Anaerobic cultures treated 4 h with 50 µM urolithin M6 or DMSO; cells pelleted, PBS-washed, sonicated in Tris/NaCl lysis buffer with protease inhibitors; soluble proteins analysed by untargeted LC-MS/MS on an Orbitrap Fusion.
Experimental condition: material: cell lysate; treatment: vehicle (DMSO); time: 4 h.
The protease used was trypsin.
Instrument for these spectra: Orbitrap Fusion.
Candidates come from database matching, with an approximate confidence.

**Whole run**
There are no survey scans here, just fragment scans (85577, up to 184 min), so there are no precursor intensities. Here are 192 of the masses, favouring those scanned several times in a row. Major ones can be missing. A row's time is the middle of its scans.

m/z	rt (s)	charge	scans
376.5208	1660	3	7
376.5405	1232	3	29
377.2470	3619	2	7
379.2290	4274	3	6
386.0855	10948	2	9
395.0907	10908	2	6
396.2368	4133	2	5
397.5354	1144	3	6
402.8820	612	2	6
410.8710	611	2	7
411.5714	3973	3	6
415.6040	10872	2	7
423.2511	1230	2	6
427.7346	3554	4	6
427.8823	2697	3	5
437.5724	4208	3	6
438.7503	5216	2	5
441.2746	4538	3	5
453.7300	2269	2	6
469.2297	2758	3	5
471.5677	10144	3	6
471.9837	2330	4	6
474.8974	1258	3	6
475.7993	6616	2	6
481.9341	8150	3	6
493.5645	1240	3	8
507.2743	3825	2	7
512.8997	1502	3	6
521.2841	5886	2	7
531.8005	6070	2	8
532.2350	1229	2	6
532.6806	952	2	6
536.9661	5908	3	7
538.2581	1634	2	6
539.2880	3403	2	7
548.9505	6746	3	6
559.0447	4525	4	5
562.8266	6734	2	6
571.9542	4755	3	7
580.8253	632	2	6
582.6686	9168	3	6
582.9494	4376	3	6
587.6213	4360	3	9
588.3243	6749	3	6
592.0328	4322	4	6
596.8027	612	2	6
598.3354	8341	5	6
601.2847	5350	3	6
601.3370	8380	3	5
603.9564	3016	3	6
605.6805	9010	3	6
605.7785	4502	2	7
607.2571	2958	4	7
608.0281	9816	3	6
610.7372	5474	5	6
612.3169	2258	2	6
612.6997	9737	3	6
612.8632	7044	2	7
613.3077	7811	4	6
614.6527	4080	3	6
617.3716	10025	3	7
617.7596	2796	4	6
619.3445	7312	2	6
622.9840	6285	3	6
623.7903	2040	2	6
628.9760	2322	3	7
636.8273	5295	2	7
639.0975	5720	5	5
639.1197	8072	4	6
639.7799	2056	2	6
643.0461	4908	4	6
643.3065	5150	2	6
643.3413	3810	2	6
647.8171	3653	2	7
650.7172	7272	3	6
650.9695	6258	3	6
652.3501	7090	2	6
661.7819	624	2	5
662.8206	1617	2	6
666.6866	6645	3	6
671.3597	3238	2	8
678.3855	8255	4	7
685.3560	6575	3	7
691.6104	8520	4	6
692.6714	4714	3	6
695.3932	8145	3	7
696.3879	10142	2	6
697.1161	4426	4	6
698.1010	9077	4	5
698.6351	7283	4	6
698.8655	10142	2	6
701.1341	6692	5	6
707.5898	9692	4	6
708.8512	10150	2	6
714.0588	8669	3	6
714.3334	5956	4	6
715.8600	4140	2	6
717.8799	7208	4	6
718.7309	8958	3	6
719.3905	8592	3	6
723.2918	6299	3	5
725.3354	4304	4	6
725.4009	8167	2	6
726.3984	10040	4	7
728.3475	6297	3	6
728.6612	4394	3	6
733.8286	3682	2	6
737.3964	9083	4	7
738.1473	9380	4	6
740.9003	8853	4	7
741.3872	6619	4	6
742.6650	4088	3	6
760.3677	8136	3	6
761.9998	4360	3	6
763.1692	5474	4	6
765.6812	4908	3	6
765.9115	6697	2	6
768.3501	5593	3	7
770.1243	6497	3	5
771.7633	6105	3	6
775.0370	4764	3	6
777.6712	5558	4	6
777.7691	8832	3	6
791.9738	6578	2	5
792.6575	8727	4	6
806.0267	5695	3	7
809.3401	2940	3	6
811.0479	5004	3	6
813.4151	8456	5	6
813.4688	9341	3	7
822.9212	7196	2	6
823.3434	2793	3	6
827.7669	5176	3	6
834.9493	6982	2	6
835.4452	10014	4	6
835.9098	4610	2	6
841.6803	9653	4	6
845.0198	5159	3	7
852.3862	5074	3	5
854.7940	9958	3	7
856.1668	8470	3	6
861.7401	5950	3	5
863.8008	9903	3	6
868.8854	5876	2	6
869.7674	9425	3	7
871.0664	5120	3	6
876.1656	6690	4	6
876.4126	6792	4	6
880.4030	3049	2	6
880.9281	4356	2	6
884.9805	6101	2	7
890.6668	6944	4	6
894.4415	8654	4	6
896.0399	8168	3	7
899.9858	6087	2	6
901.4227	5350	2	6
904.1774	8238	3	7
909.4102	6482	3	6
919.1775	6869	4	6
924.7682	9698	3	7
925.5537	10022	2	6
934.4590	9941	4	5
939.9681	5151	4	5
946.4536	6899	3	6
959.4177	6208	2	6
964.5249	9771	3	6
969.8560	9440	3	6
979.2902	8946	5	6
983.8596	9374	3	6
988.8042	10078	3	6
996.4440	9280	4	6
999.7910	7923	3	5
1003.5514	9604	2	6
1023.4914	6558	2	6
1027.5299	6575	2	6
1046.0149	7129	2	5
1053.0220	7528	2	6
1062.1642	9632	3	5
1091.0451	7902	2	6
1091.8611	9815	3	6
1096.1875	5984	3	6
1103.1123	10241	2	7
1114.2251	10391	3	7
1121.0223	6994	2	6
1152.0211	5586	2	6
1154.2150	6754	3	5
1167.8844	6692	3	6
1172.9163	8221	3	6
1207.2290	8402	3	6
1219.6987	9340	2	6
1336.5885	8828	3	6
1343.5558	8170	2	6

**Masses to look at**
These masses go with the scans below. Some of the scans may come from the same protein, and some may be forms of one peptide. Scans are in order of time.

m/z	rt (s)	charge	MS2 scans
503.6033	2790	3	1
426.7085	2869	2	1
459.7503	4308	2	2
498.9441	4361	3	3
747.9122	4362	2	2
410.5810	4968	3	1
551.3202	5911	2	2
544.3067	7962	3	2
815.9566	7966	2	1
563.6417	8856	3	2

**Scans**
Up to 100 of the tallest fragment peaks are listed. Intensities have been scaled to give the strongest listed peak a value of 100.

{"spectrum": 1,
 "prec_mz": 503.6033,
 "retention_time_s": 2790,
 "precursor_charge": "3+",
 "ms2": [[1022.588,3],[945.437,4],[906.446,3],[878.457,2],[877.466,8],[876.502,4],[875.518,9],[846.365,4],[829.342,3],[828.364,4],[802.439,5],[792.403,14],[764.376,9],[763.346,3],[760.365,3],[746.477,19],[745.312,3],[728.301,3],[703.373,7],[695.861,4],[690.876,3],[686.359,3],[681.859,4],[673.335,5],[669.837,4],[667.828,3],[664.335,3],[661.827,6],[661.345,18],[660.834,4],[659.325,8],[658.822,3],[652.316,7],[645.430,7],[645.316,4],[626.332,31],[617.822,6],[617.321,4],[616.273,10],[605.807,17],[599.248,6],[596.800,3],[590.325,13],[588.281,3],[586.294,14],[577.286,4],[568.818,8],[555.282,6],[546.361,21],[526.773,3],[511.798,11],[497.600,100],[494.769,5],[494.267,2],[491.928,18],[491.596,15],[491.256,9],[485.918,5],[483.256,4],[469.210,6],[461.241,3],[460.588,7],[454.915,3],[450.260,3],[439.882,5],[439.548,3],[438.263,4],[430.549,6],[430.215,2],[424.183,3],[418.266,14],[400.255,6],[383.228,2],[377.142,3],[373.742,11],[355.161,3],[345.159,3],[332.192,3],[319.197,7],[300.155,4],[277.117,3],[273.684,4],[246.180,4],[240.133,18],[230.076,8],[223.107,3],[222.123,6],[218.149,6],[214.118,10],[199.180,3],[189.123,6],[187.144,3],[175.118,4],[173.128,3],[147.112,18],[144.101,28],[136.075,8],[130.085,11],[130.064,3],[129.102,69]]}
Marked peaks: 147.112 -> y1 +K; 218.149 -> y2 +A; 319.197 -> y3 +T; 418.266 -> y4 +V; 546.361 -> y5 +K; 273.684 -> y5²⁺; 645.430 -> y6 +V; 746.477 -> y7 +T; 373.742 -> y7²⁺; 875.518 -> y8 +E; 438.263 -> y8²⁺; 1022.588 -> y9 +F; 511.798 -> y9²⁺; 568.818 -> y10²⁺ +N; 626.332 -> y11²⁺ +D; 460.588 -> y12³⁺ +K; 129.102 -> y1-H2O; 130.085 -> y1-NH3; 400.255 -> y4-H2O; 617.321 -> y11-H2O²⁺; 617.822 -> y11-NH3²⁺; 240.133 -> b2-H2O; 355.161 -> b3-H2O; 616.273 -> b5-H2O; 745.312 -> b6-H2O; 846.365 -> b7-H2O; 945.437 -> b8-H2O; 673.335 -> b12-NH3²⁺; 497.600 -> p-H2O³⁺; 230.076 -> DN internal; 277.117 -> FE internal; 377.142 -> DNF internal
ID: EKDNFETVKVTAK (99%)
From: a variant or close relative of Large ribosomal subunit protein bL17 (rplQ, A0A3E2V8I2, Enterocloster citroniae)
Another precursor seems to contribute: VNMAVTNTR [z=2] - 175.118 -> y1; 214.118 -> b2; 345.159 -> b3; 491.256 -> y4; 590.325 -> y5; 792.403 -> y7; 906.446 -> y8

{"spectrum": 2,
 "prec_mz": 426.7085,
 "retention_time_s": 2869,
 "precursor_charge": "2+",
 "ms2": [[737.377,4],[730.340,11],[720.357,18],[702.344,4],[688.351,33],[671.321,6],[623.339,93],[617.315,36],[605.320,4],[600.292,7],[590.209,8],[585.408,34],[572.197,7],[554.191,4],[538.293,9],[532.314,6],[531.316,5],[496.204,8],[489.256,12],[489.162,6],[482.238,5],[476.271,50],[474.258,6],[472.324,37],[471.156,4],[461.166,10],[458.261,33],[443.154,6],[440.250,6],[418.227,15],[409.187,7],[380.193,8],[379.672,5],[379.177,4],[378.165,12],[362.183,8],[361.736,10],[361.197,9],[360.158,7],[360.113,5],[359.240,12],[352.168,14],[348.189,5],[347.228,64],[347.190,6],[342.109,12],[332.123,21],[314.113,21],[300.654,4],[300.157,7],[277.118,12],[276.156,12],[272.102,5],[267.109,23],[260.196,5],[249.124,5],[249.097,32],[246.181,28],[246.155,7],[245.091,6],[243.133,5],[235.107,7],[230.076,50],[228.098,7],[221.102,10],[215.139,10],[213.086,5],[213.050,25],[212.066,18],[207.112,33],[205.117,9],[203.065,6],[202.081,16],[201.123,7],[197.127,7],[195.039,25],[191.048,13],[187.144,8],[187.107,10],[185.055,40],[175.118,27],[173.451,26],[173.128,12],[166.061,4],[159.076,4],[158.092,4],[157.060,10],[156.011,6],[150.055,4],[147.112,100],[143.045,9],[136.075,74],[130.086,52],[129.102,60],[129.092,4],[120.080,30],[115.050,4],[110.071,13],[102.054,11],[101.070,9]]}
Marked peaks: 147.112 -> y1 +K; 246.181 -> y2 +V; 347.228 -> y3 +T; 476.271 -> y4 +E; 623.339 -> y5 +F; 737.377 -> y6 +N; 230.076 -> b2 +DN; 129.102 -> y1-H2O; 130.086 -> y1-NH3; 458.261 -> y4-H2O; 720.357 -> y6-NH3; 212.066 -> b2-H2O; 213.050 -> b2-NH3; 489.162 -> b4-NH3; 590.209 -> b5-NH3; 202.081 -> a2; 378.165 -> FET internal; 102.054 -> imm E; 120.080 -> imm F
ID: DNFETVK (99%)
From: a variant or close relative of Large ribosomal subunit protein bL17 (rplQ, A0A3E2V8I2, Enterocloster citroniae)

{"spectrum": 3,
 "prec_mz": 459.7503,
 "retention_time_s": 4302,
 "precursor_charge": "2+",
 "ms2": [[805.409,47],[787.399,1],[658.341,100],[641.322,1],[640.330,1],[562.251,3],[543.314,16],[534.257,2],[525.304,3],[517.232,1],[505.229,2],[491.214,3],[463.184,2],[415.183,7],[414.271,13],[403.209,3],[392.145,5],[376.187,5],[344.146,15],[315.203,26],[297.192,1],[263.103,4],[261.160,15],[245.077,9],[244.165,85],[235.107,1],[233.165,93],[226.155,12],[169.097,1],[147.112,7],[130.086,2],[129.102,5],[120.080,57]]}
Marked peaks: 147.112 -> y1 +K; 244.165 -> y2 +P; 315.203 -> y3 +A; 414.271 -> y4 +V; 543.314 -> y5 +E; 658.341 -> y6 +D; 805.409 -> y7 +F; 403.209 -> y7²⁺; 261.160 -> b2 +LF; 376.187 -> b3 +D; 505.229 -> b4 +E; 129.102 -> y1-H2O; 130.086 -> y1-NH3; 226.155 -> y2-H2O; 297.192 -> y3-H2O; 525.304 -> y5-H2O; 640.330 -> y6-H2O; 787.399 -> y7-H2O; 233.165 -> a2; 169.097 -> AP internal; 235.107 -> FD-CO internal; 245.077 -> DE internal; 263.103 -> FD internal; 344.146 -> DEV internal; 392.145 -> FDE internal; 415.183 -> DEVA internal; 491.214 -> FDEV internal; 120.080 -> imm F
ID: LFDEVAPK (98%)
From: a variant or close relative of Large ribosomal subunit protein bL17 (rplQ, A0A3E2V8I2, Enterocloster citroniae)

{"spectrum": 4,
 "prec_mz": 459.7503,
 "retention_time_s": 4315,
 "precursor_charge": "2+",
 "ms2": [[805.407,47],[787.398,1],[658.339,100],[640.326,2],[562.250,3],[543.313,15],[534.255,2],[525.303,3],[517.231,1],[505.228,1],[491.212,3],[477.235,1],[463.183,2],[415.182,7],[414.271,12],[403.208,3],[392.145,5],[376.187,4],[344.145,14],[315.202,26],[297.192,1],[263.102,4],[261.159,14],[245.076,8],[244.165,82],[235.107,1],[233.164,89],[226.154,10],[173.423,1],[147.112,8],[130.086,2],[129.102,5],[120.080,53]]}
The same precursor as scan 3 and at about the same time. The peaks in common include scan 3's y1, y2, y3, y4, y5, y6, y7 and y7²⁺.
Marked peaks: 147.112 -> y1 +K; 244.165 -> y2 +P; 315.202 -> y3 +A; 414.271 -> y4 +V; 543.313 -> y5 +E; 658.339 -> y6 +D; 805.407 -> y7 +F; 403.208 -> y7²⁺; 261.159 -> b2 +LF; 376.187 -> b3 +D; 505.228 -> b4 +E; 129.102 -> y1-H2O; 130.086 -> y1-NH3; 226.154 -> y2-H2O; 297.192 -> y3-H2O; 525.303 -> y5-H2O; 640.326 -> y6-H2O; 787.398 -> y7-H2O; 233.164 -> a2; 477.235 -> a4; 235.107 -> FD-CO internal; 245.076 -> DE internal; 263.102 -> FD internal; 344.145 -> DEV internal; 392.145 -> FDE internal; 415.182 -> DEVA internal; 491.212 -> FDEV internal; 120.080 -> imm F
ID: LFDEVAPK (98%)
From: a variant or close relative of Large ribosomal subunit protein bL17 (rplQ, A0A3E2V8I2, Enterocloster citroniae)

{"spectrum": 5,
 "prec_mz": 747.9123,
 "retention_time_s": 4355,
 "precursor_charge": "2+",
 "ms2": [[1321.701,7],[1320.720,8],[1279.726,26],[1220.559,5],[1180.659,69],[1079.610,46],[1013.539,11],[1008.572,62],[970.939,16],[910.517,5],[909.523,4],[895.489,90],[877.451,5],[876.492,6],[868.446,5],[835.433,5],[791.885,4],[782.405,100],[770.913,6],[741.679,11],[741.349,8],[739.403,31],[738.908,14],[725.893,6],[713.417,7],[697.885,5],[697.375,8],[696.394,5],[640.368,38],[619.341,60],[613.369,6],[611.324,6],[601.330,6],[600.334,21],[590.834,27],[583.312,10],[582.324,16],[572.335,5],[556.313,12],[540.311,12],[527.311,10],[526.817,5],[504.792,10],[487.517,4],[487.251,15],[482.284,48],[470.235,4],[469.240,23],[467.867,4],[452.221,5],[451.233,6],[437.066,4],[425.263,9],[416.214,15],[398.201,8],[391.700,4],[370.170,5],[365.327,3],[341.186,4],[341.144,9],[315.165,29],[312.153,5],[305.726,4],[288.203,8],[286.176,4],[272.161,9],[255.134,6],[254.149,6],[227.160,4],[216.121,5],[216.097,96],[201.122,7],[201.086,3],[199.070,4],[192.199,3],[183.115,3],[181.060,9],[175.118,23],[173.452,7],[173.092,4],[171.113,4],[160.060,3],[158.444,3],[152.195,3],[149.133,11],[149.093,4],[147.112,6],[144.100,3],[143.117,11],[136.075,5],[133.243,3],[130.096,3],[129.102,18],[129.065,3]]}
Marked peaks: 175.118 -> y1 +R; 288.203 -> y2 +I; 425.263 -> y3 +H; 482.284 -> y4 +G; 619.341 -> y5 +H; 782.405 -> y6 +Y; 895.489 -> y7 +L; 1008.572 -> y8 +L; 504.792 -> y8²⁺; 1079.610 -> y9 +A; 540.311 -> y9²⁺; 1180.659 -> y10 +T; 590.834 -> y10²⁺; 1279.726 -> y11 +V; 640.368 -> y11²⁺; 216.097 -> b2 +SQ; 315.165 -> b3 +V; 416.214 -> b4 +T; 487.251 -> b5 +A; 600.334 -> b6 +L; 713.417 -> b7 +L; 876.492 -> b8 +Y; 1013.539 -> b9 +H; 199.070 -> b2-NH3; 398.201 -> b4-H2O; 469.240 -> b5-H2O; 582.324 -> b6-H2O; 583.312 -> b6-NH3; 696.394 -> b7-NH3; 738.908 -> p-H2O²⁺; 739.403 -> p-NH3²⁺; 173.092 -> TA internal; 183.115 -> VT-H2O internal; 201.122 -> VT internal; 254.149 -> VTA-H2O internal; 272.161 -> VTA internal; 286.176 -> TAL internal; 136.075 -> imm Y
ID: SQVTALLYHGHIR (99%)
From: Large ribosomal subunit protein bL17 (rplQ, A0A3E2V8I2, Enterocloster citroniae)

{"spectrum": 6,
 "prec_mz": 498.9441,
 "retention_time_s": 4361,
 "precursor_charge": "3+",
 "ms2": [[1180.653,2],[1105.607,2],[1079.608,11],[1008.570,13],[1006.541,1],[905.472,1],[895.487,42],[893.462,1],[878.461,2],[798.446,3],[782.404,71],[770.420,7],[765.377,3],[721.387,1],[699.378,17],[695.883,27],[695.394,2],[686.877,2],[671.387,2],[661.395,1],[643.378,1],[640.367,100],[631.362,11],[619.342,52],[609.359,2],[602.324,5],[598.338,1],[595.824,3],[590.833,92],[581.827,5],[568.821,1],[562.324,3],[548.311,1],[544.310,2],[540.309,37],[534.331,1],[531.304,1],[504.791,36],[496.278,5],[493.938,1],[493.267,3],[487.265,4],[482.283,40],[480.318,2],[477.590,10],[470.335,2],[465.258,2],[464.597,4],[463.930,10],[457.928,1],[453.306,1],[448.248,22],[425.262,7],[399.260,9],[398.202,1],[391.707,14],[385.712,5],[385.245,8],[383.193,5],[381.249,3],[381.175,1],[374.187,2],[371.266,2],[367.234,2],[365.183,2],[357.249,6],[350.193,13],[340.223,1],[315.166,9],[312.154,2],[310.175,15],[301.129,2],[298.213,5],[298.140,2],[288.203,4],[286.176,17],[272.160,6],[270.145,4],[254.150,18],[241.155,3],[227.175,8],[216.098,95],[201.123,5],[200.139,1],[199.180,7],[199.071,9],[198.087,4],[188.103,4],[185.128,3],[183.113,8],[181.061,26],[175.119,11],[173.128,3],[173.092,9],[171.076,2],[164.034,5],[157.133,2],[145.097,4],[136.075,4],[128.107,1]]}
The same neutral mass as scan 5, at another charge and at about the same time. Recurring here: scan 5's y7, y8, y8²⁺, y9, y9²⁺, y10, y10²⁺ and y11²⁺.
Marked peaks: 175.119 -> y1 +R; 288.203 -> y2 +I; 425.262 -> y3 +H; 482.283 -> y4 +G; 619.342 -> y5 +H; 310.175 -> y5²⁺; 782.404 -> y6 +Y; 391.707 -> y6²⁺; 895.487 -> y7 +L; 448.248 -> y7²⁺; 1008.570 -> y8 +L; 504.791 -> y8²⁺; 1079.608 -> y9 +A; 540.309 -> y9²⁺; 1180.653 -> y10 +T; 590.833 -> y10²⁺; 640.367 -> y11²⁺ +V; 216.098 -> b2 +SQ; 315.166 -> b3 +V; 465.258 -> y4-NH3; 765.377 -> y6-NH3; 383.193 -> y6-NH3²⁺; 878.461 -> y7-NH3; 496.278 -> y8-NH3²⁺; 581.827 -> y10-H2O²⁺; 631.362 -> y11-H2O²⁺; 695.394 -> y12-H2O²⁺; 695.883 -> y12-NH3²⁺; 198.087 -> b2-H2O; 199.071 -> b2-NH3; 298.140 -> b3-NH3; 398.202 -> b4-H2O; 188.103 -> a2; 493.267 -> p-NH3³⁺; 145.097 -> TA-CO internal; 157.133 -> AL-CO internal; 173.092 -> TA internal; 173.128 -> VT-CO internal; 183.113 -> VT-H2O internal; 185.128 -> AL internal; 199.180 -> LL-CO internal; 201.123 -> VT internal; 227.175 -> LL internal; 254.150 -> VTA-H2O internal; 272.160 -> VTA internal; 286.176 -> TAL internal; 298.213 -> ALL internal; 301.129 -> YH internal; 385.245 -> VTAL internal; 399.260 -> TALL internal; 136.075 -> imm Y
ID: SQVTALLYHGHIR (99%)
From: Large ribosomal subunit protein bL17 (rplQ, A0A3E2V8I2, Enterocloster citroniae)

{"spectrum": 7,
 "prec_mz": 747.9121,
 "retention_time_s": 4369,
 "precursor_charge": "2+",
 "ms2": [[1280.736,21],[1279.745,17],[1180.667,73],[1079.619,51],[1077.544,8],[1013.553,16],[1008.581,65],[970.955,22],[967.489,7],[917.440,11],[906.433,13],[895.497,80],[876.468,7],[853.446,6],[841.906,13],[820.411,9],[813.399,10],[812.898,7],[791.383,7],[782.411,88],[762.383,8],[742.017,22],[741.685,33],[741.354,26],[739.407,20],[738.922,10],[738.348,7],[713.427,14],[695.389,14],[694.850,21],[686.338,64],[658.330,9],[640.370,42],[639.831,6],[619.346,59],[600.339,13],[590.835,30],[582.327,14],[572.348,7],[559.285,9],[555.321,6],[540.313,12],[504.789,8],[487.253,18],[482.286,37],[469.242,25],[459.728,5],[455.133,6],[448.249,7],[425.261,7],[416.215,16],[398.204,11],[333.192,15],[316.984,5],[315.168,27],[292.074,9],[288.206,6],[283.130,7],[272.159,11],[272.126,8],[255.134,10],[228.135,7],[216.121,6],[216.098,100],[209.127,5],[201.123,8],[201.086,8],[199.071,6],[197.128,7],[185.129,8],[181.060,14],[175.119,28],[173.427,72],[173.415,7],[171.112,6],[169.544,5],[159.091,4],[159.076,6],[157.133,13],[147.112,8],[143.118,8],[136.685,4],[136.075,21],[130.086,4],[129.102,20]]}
The same precursor as scan 5 and at about the same time. Shared peaks include scan 5's y8, y8²⁺, y9, y9²⁺, y10, y10²⁺, y11 and y11²⁺.
Marked peaks: 175.119 -> y1 +R; 288.206 -> y2 +I; 425.261 -> y3 +H; 482.286 -> y4 +G; 619.346 -> y5 +H; 782.411 -> y6 +Y; 895.497 -> y7 +L; 448.249 -> y7²⁺; 1008.581 -> y8 +L; 504.789 -> y8²⁺; 1079.619 -> y9 +A; 540.313 -> y9²⁺; 1180.667 -> y10 +T; 590.835 -> y10²⁺; 1279.745 -> y11 +V; 640.370 -> y11²⁺; 216.098 -> b2 +SQ; 315.168 -> b3 +V; 416.215 -> b4 +T; 487.253 -> b5 +A; 600.339 -> b6 +L; 713.427 -> b7 +L; 1013.553 -> b9 +YH; 695.389 -> y12-H2O²⁺; 199.071 -> b2-NH3; 398.204 -> b4-H2O; 469.242 -> b5-H2O; 582.327 -> b6-H2O; 738.922 -> p-H2O²⁺; 739.407 -> p-NH3²⁺; 157.133 -> AL-CO internal; 185.129 -> AL internal; 201.123 -> VT internal; 228.135 -> QV internal; 136.075 -> imm Y
ID: SQVTALLYHGHIR (99%)
From: Large ribosomal subunit protein bL17 (rplQ, A0A3E2V8I2, Enterocloster citroniae)

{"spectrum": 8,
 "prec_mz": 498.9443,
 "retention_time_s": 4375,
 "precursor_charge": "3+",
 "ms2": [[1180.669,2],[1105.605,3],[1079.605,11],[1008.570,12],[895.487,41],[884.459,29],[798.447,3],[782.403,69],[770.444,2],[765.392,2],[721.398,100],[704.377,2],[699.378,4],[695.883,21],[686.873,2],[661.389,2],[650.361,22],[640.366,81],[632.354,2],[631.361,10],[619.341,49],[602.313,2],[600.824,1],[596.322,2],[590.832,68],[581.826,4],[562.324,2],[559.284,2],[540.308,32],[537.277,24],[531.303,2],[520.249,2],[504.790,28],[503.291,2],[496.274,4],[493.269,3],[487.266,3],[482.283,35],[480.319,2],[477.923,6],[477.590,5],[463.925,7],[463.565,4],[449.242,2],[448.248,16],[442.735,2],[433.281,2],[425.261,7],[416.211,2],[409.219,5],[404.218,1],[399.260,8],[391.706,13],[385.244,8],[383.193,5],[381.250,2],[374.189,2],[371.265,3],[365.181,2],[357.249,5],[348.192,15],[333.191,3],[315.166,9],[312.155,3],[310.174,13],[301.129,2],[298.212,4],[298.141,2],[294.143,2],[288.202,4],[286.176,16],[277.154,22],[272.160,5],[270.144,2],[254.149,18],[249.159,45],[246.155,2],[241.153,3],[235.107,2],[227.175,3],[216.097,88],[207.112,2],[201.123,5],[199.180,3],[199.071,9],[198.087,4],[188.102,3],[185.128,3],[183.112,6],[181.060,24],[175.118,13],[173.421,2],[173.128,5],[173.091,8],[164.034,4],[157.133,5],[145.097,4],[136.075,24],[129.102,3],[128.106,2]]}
The same precursor as scan 6 and at about the same time. Shared peaks include that scan's y7, y7²⁺, y8, y8²⁺, y9, y9²⁺, y10²⁺ and y11²⁺.
Marked peaks: 175.118 -> y1 +R; 288.202 -> y2 +I; 425.261 -> y3 +H; 482.283 -> y4 +G; 619.341 -> y5 +H; 310.174 -> y5²⁺; 782.403 -> y6 +Y; 391.706 -> y6²⁺; 895.487 -> y7 +L; 448.248 -> y7²⁺; 1008.570 -> y8 +L; 504.790 -> y8²⁺; 1079.605 -> y9 +A; 540.308 -> y9²⁺; 590.832 -> y10²⁺ +T; 640.366 -> y11²⁺ +V; 216.097 -> b2 +SQ; 315.166 -> b3 +V; 416.211 -> b4 +T; 602.313 -> y5-NH3; 383.193 -> y6-NH3²⁺; 496.274 -> y8-NH3²⁺; 581.826 -> y10-H2O²⁺; 631.361 -> y11-H2O²⁺; 695.883 -> y12-NH3²⁺; 198.087 -> b2-H2O; 199.071 -> b2-NH3; 298.141 -> b3-NH3; 188.102 -> a2; 493.269 -> p-NH3³⁺; 145.097 -> TA-CO internal; 157.133 -> AL-CO internal; 173.091 -> TA internal; 173.128 -> VT-CO internal; 183.112 -> VT-H2O internal; 185.128 -> AL internal; 199.180 -> LL-CO internal; 201.123 -> VT internal; 227.175 -> LL internal; 249.159 -> LY-CO internal; 254.149 -> VTA-H2O internal; 272.160 -> VTA internal; 277.154 -> LY internal; 286.176 -> TAL internal; 298.212 -> ALL internal; 301.129 -> YH internal; 385.244 -> VTAL internal; 399.260 -> TALL internal; 136.075 -> imm Y
ID: SQVTALLYHGHIR (99%)
From: Large ribosomal subunit protein bL17 (rplQ, A0A3E2V8I2, Enterocloster citroniae)

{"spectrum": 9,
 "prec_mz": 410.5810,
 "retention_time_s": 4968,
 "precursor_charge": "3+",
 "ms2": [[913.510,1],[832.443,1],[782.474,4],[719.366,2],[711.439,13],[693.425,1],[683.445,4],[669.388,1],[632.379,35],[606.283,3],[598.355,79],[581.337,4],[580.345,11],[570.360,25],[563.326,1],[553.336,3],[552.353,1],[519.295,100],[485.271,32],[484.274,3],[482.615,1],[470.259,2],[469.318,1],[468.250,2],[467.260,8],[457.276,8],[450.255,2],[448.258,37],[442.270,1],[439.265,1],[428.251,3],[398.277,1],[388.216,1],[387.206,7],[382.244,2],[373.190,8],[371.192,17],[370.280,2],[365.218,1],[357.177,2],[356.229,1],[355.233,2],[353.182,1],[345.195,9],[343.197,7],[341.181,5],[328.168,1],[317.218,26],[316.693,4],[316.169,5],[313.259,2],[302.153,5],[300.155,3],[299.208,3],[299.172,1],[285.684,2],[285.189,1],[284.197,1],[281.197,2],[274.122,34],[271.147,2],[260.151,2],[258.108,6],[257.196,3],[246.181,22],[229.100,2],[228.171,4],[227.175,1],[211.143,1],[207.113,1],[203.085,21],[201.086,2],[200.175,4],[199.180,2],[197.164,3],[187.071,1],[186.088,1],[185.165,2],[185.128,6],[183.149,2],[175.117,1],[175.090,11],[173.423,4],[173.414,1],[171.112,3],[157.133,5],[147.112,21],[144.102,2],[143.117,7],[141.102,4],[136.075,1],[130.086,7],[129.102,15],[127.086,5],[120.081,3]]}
Marked peaks: 147.112 -> y1 +K; 246.181 -> y2 +V; 317.218 -> y3 +A; 448.258 -> y4 +M; 519.295 -> y5 +A; 260.151 -> y5²⁺; 632.379 -> y6 +I; 316.693 -> y6²⁺; 228.171 -> b2 +KV; 299.208 -> b3 +A; 428.251 -> b4 +E; 485.271 -> b5 +G; 598.355 -> b6 +L; 711.439 -> b7 +I; 782.474 -> b8 +A; 913.510 -> b9 +M; 129.102 -> y1-H2O; 130.086 -> y1-NH3; 211.143 -> b2-NH3; 281.197 -> b3-H2O; 141.102 -> b3-H2O²⁺; 467.260 -> b5-H2O; 580.345 -> b6-H2O; 693.425 -> b7-H2O; 200.175 -> a2; 457.276 -> a5; 570.360 -> a6; 683.445 -> a7; 143.117 -> VA-CO internal; 157.133 -> IA-CO internal; 171.112 -> VA internal; 175.090 -> AM-CO internal; 185.128 -> IA internal; 187.071 -> EG internal; 199.180 -> LI-CO internal; 201.086 -> AE internal; 203.085 -> AM internal; 227.175 -> LI internal; 258.108 -> AEG internal; 274.122 -> AMA internal; 284.197 -> GLI internal; 300.155 -> VAE internal; 302.153 -> MAV internal; 316.169 -> IAM internal; 355.233 -> GLIA internal; 357.177 -> VAEG internal; 371.192 -> AEGL internal; 373.190 -> AMAV internal; 387.206 -> IAMA internal
ID: KVAEGLIAMAVK (99%)
From: Large ribosomal subunit protein bL17 (rplQ, A0A3E2V8I2, Enterocloster citroniae)

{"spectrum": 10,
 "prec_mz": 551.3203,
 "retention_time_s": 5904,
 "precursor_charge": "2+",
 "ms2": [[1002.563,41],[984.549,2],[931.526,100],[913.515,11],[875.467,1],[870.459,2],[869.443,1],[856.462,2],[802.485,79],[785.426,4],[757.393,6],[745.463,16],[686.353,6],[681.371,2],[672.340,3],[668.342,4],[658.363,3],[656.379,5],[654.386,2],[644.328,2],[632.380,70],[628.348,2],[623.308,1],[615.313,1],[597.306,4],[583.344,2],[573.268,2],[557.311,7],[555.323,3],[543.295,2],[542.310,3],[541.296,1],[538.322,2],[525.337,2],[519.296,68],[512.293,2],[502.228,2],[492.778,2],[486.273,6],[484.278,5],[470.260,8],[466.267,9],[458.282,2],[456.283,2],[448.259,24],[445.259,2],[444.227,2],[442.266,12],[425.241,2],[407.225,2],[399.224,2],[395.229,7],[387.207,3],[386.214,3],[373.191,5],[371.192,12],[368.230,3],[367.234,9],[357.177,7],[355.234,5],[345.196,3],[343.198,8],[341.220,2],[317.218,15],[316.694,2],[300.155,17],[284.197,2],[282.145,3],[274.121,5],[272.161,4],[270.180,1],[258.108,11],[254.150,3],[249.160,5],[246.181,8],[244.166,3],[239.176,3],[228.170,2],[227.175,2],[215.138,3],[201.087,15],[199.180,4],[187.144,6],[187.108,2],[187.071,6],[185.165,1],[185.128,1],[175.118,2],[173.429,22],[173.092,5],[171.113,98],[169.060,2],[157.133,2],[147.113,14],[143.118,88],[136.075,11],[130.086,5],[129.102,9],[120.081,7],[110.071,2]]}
Relative to scan 9, the neutral mass is about 128.10 Da lighter. Recurring here: that scan's y1, y2, y3, y4, y5, y6 and y6²⁺. Moved by the same mass: scan 9's b3 to 171.113 (b2 here), b4 to 300.155 (b3 here), b5 to 357.177 (b4 here), b6 to 470.260 (b5 here), b7 to 583.344 (b6 here).
Marked peaks: 147.113 -> y1 +K; 246.181 -> y2 +V; 317.218 -> y3 +A; 448.259 -> y4 +M; 519.296 -> y5 +A; 632.380 -> y6 +I; 316.694 -> y6²⁺; 745.463 -> y7 +L; 802.485 -> y8 +G; 931.526 -> y9 +E; 466.267 -> y9²⁺; 1002.563 -> y10 +A; 171.113 -> b2 +VA; 300.155 -> b3 +E; 357.177 -> b4 +G; 470.260 -> b5 +L; 583.344 -> b6 +I; 654.386 -> b7 +A; 785.426 -> b8 +M; 856.462 -> b9 +A; 129.102 -> y1-H2O; 130.086 -> y1-NH3; 228.170 -> y2-H2O; 913.515 -> y9-H2O; 984.549 -> y10-H2O; 492.778 -> y10-H2O²⁺; 282.145 -> b3-H2O; 143.118 -> a2; 272.161 -> a3; 442.266 -> a5; 542.310 -> p-H2O²⁺; 157.133 -> IA-CO internal; 169.060 -> EG-H2O internal; 173.092 -> AE-CO internal; 185.128 -> IA internal; 187.071 -> EG internal; 199.180 -> LI-CO internal; 201.087 -> AE internal; 227.175 -> LI internal; 258.108 -> AEG internal; 274.121 -> AMA internal; 284.197 -> GLI internal; 355.234 -> GLIA internal; 371.192 -> AEGL internal; 373.191 -> AMAV internal; 387.207 -> IAMA internal
ID: VAEGLIAMAVK (99%)
From: Large ribosomal subunit protein bL17 (rplQ, A0A3E2V8I2, Enterocloster citroniae)

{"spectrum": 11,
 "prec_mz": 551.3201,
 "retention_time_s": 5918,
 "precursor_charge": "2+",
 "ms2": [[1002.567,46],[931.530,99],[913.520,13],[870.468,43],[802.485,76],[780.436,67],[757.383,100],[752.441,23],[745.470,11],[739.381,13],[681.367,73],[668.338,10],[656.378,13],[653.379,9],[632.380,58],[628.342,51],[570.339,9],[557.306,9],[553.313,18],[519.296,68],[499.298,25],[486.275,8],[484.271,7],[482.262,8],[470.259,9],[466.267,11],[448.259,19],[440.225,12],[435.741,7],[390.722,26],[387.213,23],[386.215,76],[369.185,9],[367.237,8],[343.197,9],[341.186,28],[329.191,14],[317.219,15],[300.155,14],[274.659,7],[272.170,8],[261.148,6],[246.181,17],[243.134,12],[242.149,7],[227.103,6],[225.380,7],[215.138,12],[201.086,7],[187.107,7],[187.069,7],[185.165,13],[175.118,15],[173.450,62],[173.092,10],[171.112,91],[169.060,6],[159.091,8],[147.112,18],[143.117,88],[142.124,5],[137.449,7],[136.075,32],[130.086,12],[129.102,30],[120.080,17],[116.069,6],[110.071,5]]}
The same precursor as scan 10 and at about the same time. Recurring here: that scan's y4, y5, y6, y7, y8, y9, y9²⁺ and y10.
Marked peaks: 147.112 -> y1 +K; 246.181 -> y2 +V; 317.219 -> y3 +A; 448.259 -> y4 +M; 519.296 -> y5 +A; 632.380 -> y6 +I; 745.470 -> y7 +L; 802.485 -> y8 +G; 931.530 -> y9 +E; 466.267 -> y9²⁺; 1002.567 -> y10 +A; 171.112 -> b2 +VA; 300.155 -> b3 +E; 470.259 -> b5 +GL; 129.102 -> y1-H2O; 130.086 -> y1-NH3; 913.520 -> y9-H2O; 143.117 -> a2
ID: VAEGLIAMAVK (99%)
From: Large ribosomal subunit protein bL17 (rplQ, A0A3E2V8I2, Enterocloster citroniae)

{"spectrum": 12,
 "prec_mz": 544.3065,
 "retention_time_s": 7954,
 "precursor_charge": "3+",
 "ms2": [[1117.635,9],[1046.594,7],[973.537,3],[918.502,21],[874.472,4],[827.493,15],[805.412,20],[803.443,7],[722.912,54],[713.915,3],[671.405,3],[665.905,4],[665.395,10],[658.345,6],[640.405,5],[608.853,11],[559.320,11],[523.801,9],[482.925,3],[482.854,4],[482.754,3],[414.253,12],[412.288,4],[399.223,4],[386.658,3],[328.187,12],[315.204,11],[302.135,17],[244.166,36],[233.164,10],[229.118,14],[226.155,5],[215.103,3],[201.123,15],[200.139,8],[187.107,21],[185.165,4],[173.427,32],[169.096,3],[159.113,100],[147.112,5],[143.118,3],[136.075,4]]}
Against scan 3, the neutral mass is about 712.41 Da heavier. The peaks in common include scan 3's y1, y2, y3, y6 and y7.
Marked peaks: 147.112 -> y1 +K; 244.166 -> y2 +P; 315.204 -> y3 +A; 658.345 -> y6 +DEV; 805.412 -> y7 +F; 918.502 -> y8 +L; 1046.594 -> y9 +K; 523.801 -> y9²⁺; 1117.635 -> y10 +A; 559.320 -> y10²⁺; 608.853 -> y11²⁺ +V; 665.395 -> y12²⁺ +L; 722.912 -> y13²⁺ +D; 187.107 -> b2 +SV; 302.135 -> b3 +D; 226.155 -> y2-H2O; 713.915 -> y13-H2O²⁺; 169.096 -> b2-H2O; 159.113 -> a2; 200.139 -> AK internal; 201.123 -> DL-CO internal; 215.103 -> VD internal; 229.118 -> DL internal; 328.187 -> VDL internal; 399.223 -> DLVA internal
ID: SVDLVAKLFDEVAPK (99%)
From: a variant or close relative of Large ribosomal subunit protein bL17 (rplQ, A0A3E2V8I2, Enterocloster citroniae)

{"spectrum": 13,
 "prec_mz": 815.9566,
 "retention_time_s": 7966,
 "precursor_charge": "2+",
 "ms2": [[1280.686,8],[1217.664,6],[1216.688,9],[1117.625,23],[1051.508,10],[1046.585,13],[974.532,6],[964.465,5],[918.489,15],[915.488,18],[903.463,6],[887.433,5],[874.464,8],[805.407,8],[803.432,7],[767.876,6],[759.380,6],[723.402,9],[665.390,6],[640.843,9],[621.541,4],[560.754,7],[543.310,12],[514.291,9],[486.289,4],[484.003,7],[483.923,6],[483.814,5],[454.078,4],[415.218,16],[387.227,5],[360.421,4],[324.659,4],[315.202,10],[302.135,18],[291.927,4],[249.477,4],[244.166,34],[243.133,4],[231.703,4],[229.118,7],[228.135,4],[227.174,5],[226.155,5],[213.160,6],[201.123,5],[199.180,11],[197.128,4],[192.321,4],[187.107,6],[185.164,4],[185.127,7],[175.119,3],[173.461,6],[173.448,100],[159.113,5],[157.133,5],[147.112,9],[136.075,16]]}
The same neutral mass as scan 12, in a different charge state and at about the same time. Shared peaks include that scan's y1, y2, y3, y7, y8, y9, y10 and y12²⁺.
Marked peaks: 147.112 -> y1 +K; 244.166 -> y2 +P; 315.202 -> y3 +A; 543.310 -> y5 +EV; 805.407 -> y7 +FD; 918.489 -> y8 +L; 1046.585 -> y9 +K; 1117.625 -> y10 +A; 1216.688 -> y11 +V; 665.390 -> y12²⁺ +L; 187.107 -> b2 +SV; 302.135 -> b3 +D; 415.218 -> b4 +L; 514.291 -> b5 +V; 226.155 -> y2-H2O; 159.113 -> a2; 486.289 -> a5
ID: SVDLVAKLFDEVAPK (99%)
From: a variant or close relative of Large ribosomal subunit protein bL17 (rplQ, A0A3E2V8I2, Enterocloster citroniae)

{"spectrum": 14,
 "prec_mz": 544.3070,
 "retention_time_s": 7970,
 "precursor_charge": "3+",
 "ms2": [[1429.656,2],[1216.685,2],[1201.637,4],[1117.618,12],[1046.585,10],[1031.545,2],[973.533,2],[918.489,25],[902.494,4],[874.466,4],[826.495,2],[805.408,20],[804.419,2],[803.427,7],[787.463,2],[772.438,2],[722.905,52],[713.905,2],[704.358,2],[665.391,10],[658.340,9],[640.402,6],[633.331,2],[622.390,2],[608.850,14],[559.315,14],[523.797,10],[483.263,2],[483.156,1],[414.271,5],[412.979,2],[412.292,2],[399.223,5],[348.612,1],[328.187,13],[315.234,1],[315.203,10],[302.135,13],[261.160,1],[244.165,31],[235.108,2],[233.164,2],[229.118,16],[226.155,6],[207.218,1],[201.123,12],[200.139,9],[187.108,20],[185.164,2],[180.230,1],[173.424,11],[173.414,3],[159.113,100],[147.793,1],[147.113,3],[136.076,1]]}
The same neutral mass as scan 13, in a different charge state and at about the same time. The peaks in common include scan 13's y2, y3, y7, y8, y9, y10, y11 and y12²⁺.
Marked peaks: 147.113 -> y1 +K; 244.165 -> y2 +P; 315.203 -> y3 +A; 414.271 -> y4 +V; 658.340 -> y6 +DE; 805.408 -> y7 +F; 918.489 -> y8 +L; 1046.585 -> y9 +K; 523.797 -> y9²⁺; 1117.618 -> y10 +A; 559.315 -> y10²⁺; 1216.685 -> y11 +V; 608.850 -> y11²⁺; 665.391 -> y12²⁺ +L; 722.905 -> y13²⁺ +D; 772.438 -> y14²⁺ +V; 187.108 -> b2 +SV; 302.135 -> b3 +D; 826.495 -> b8; 226.155 -> y2-H2O; 713.905 -> y13-H2O²⁺; 159.113 -> a2; 200.139 -> AK internal; 201.123 -> DL-CO internal; 229.118 -> DL internal; 233.164 -> LF-CO internal; 261.160 -> LF internal; 328.187 -> VDL internal; 399.223 -> DLVA internal; 412.292 -> LVAK internal
ID: SVDLVAKLFDEVAPK (99%)
From: a variant or close relative of Large ribosomal subunit protein bL17 (rplQ, A0A3E2V8I2, Enterocloster citroniae)

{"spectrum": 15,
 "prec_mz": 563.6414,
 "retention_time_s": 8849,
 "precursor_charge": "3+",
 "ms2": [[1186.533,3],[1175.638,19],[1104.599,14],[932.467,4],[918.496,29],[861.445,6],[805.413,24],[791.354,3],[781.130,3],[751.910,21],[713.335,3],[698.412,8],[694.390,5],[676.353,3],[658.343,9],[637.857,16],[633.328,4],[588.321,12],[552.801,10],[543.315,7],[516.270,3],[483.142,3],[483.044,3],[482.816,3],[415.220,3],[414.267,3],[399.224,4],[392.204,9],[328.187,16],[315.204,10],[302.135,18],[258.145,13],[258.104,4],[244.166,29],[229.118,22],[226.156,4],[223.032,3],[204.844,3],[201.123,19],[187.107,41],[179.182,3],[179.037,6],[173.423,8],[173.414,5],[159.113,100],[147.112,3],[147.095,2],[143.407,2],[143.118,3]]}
Against scan 14, the neutral mass is about 58.00 Da heavier. Recurring here: scan 14's b3, y1, y2, y3, y4, y6, y7 and y8. Shifted by that mass, divided by the ion's charge: that scan's y9 to 1104.599, y9²⁺ to 552.801, y10 to 1175.638, y10²⁺ to 588.321, y11²⁺ to 637.857.
Marked peaks: 147.112 -> y1 +K; 244.166 -> y2 +P; 315.204 -> y3 +A; 414.267 -> y4 +V; 543.315 -> y5 +E; 658.343 -> y6 +D; 805.413 -> y7 +F; 918.496 -> y8 +L; 1104.599 -> y9 +K[+58.0055]; 552.801 -> y9²⁺; 1175.638 -> y10 +A; 588.321 -> y10²⁺; 637.857 -> y11²⁺ +V; 694.390 -> y12²⁺ +L; 751.910 -> y13²⁺ +D; 187.107 -> b2 +SV; 302.135 -> b3 +D; 415.220 -> b4 +L; 226.156 -> y2-H2O; 159.113 -> a2; 201.123 -> DL-CO internal; 229.118 -> DL internal; 258.145 -> AK[+58.0055] internal; 328.187 -> VDL internal; 399.224 -> DLVA internal
ID: SVDLVAK[+58.0055]LFDEVAPK (75%)
From: a variant or close relative of Large ribosomal subunit protein bL17 (rplQ, A0A3E2V8I2, Enterocloster citroniae), if the peptide is right

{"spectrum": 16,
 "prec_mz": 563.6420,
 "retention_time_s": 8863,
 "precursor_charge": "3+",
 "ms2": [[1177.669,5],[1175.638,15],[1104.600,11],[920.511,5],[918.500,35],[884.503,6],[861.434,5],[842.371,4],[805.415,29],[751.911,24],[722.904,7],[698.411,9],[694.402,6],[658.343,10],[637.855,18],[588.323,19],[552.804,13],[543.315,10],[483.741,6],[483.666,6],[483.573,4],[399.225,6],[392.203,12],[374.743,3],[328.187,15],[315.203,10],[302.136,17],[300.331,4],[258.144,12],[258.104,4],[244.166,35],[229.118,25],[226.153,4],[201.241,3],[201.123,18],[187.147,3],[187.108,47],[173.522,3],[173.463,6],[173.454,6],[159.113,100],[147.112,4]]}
Relative to scan 14, this peptide measures about 58.01 Da heavier. Shared peaks include that scan's b2, b3, y1, y2, y3, y6, y7 and y8. Shifted by that mass, divided by the ion's charge: scan 14's b8 to 884.503, y9 to 1104.600, y9²⁺ to 552.804, y10 to 1175.638, y10²⁺ to 588.323.
Marked peaks: 147.112 -> y1 +K; 244.166 -> y2 +P; 315.203 -> y3 +A; 543.315 -> y5 +EV; 658.343 -> y6 +D; 805.415 -> y7 +F; 918.500 -> y8 +L; 1104.600 -> y9 +K[+58.0055]; 552.804 -> y9²⁺; 1175.638 -> y10 +A; 588.323 -> y10²⁺; 637.855 -> y11²⁺ +V; 694.402 -> y12²⁺ +L; 751.911 -> y13²⁺ +D; 187.108 -> b2 +SV; 302.136 -> b3 +D; 884.503 -> b8; 159.113 -> a2; 201.123 -> DL-CO internal; 229.118 -> DL internal; 258.144 -> AK[+58.0055] internal; 328.187 -> VDL internal; 399.225 -> DLVA internal
ID: SVDLVAK[+58.0055]LFDEVAPK (75%)
From: a variant or close relative of Large ribosomal subunit protein bL17 (rplQ, A0A3E2V8I2, Enterocloster citroniae), if the peptide is right

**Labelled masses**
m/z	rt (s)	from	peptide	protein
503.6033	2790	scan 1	EKDNFETVKVTAK	a variant or close relative of rplQ
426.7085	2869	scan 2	DNFETVK	a variant or close relative of rplQ
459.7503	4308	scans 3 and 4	LFDEVAPK	a variant or close relative of rplQ
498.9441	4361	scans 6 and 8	SQVTALLYHGHIR	rplQ
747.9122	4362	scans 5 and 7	SQVTALLYHGHIR	rplQ
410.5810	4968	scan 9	KVAEGLIAMAVK	rplQ
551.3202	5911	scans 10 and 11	VAEGLIAMAVK	rplQ
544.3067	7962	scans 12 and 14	SVDLVAKLFDEVAPK	a variant or close relative of rplQ
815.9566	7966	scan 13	SVDLVAKLFDEVAPK	a variant or close relative of rplQ
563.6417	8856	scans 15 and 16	SVDLVAK[+58.0055]LFDEVAPK (uncertain)	a variant or close relative of rplQ, if the peptide is right

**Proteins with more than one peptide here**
- Scans 1, 2, 3, 4, 5, 6, 7, 8, 9, 10, 11, 12, 13 and 14: 7 peptides of Large ribosomal subunit protein bL17 (rplQ, A0A3E2V8I2, Enterocloster citroniae) or of its close relatives. Scans 15 and 16 may belong here too.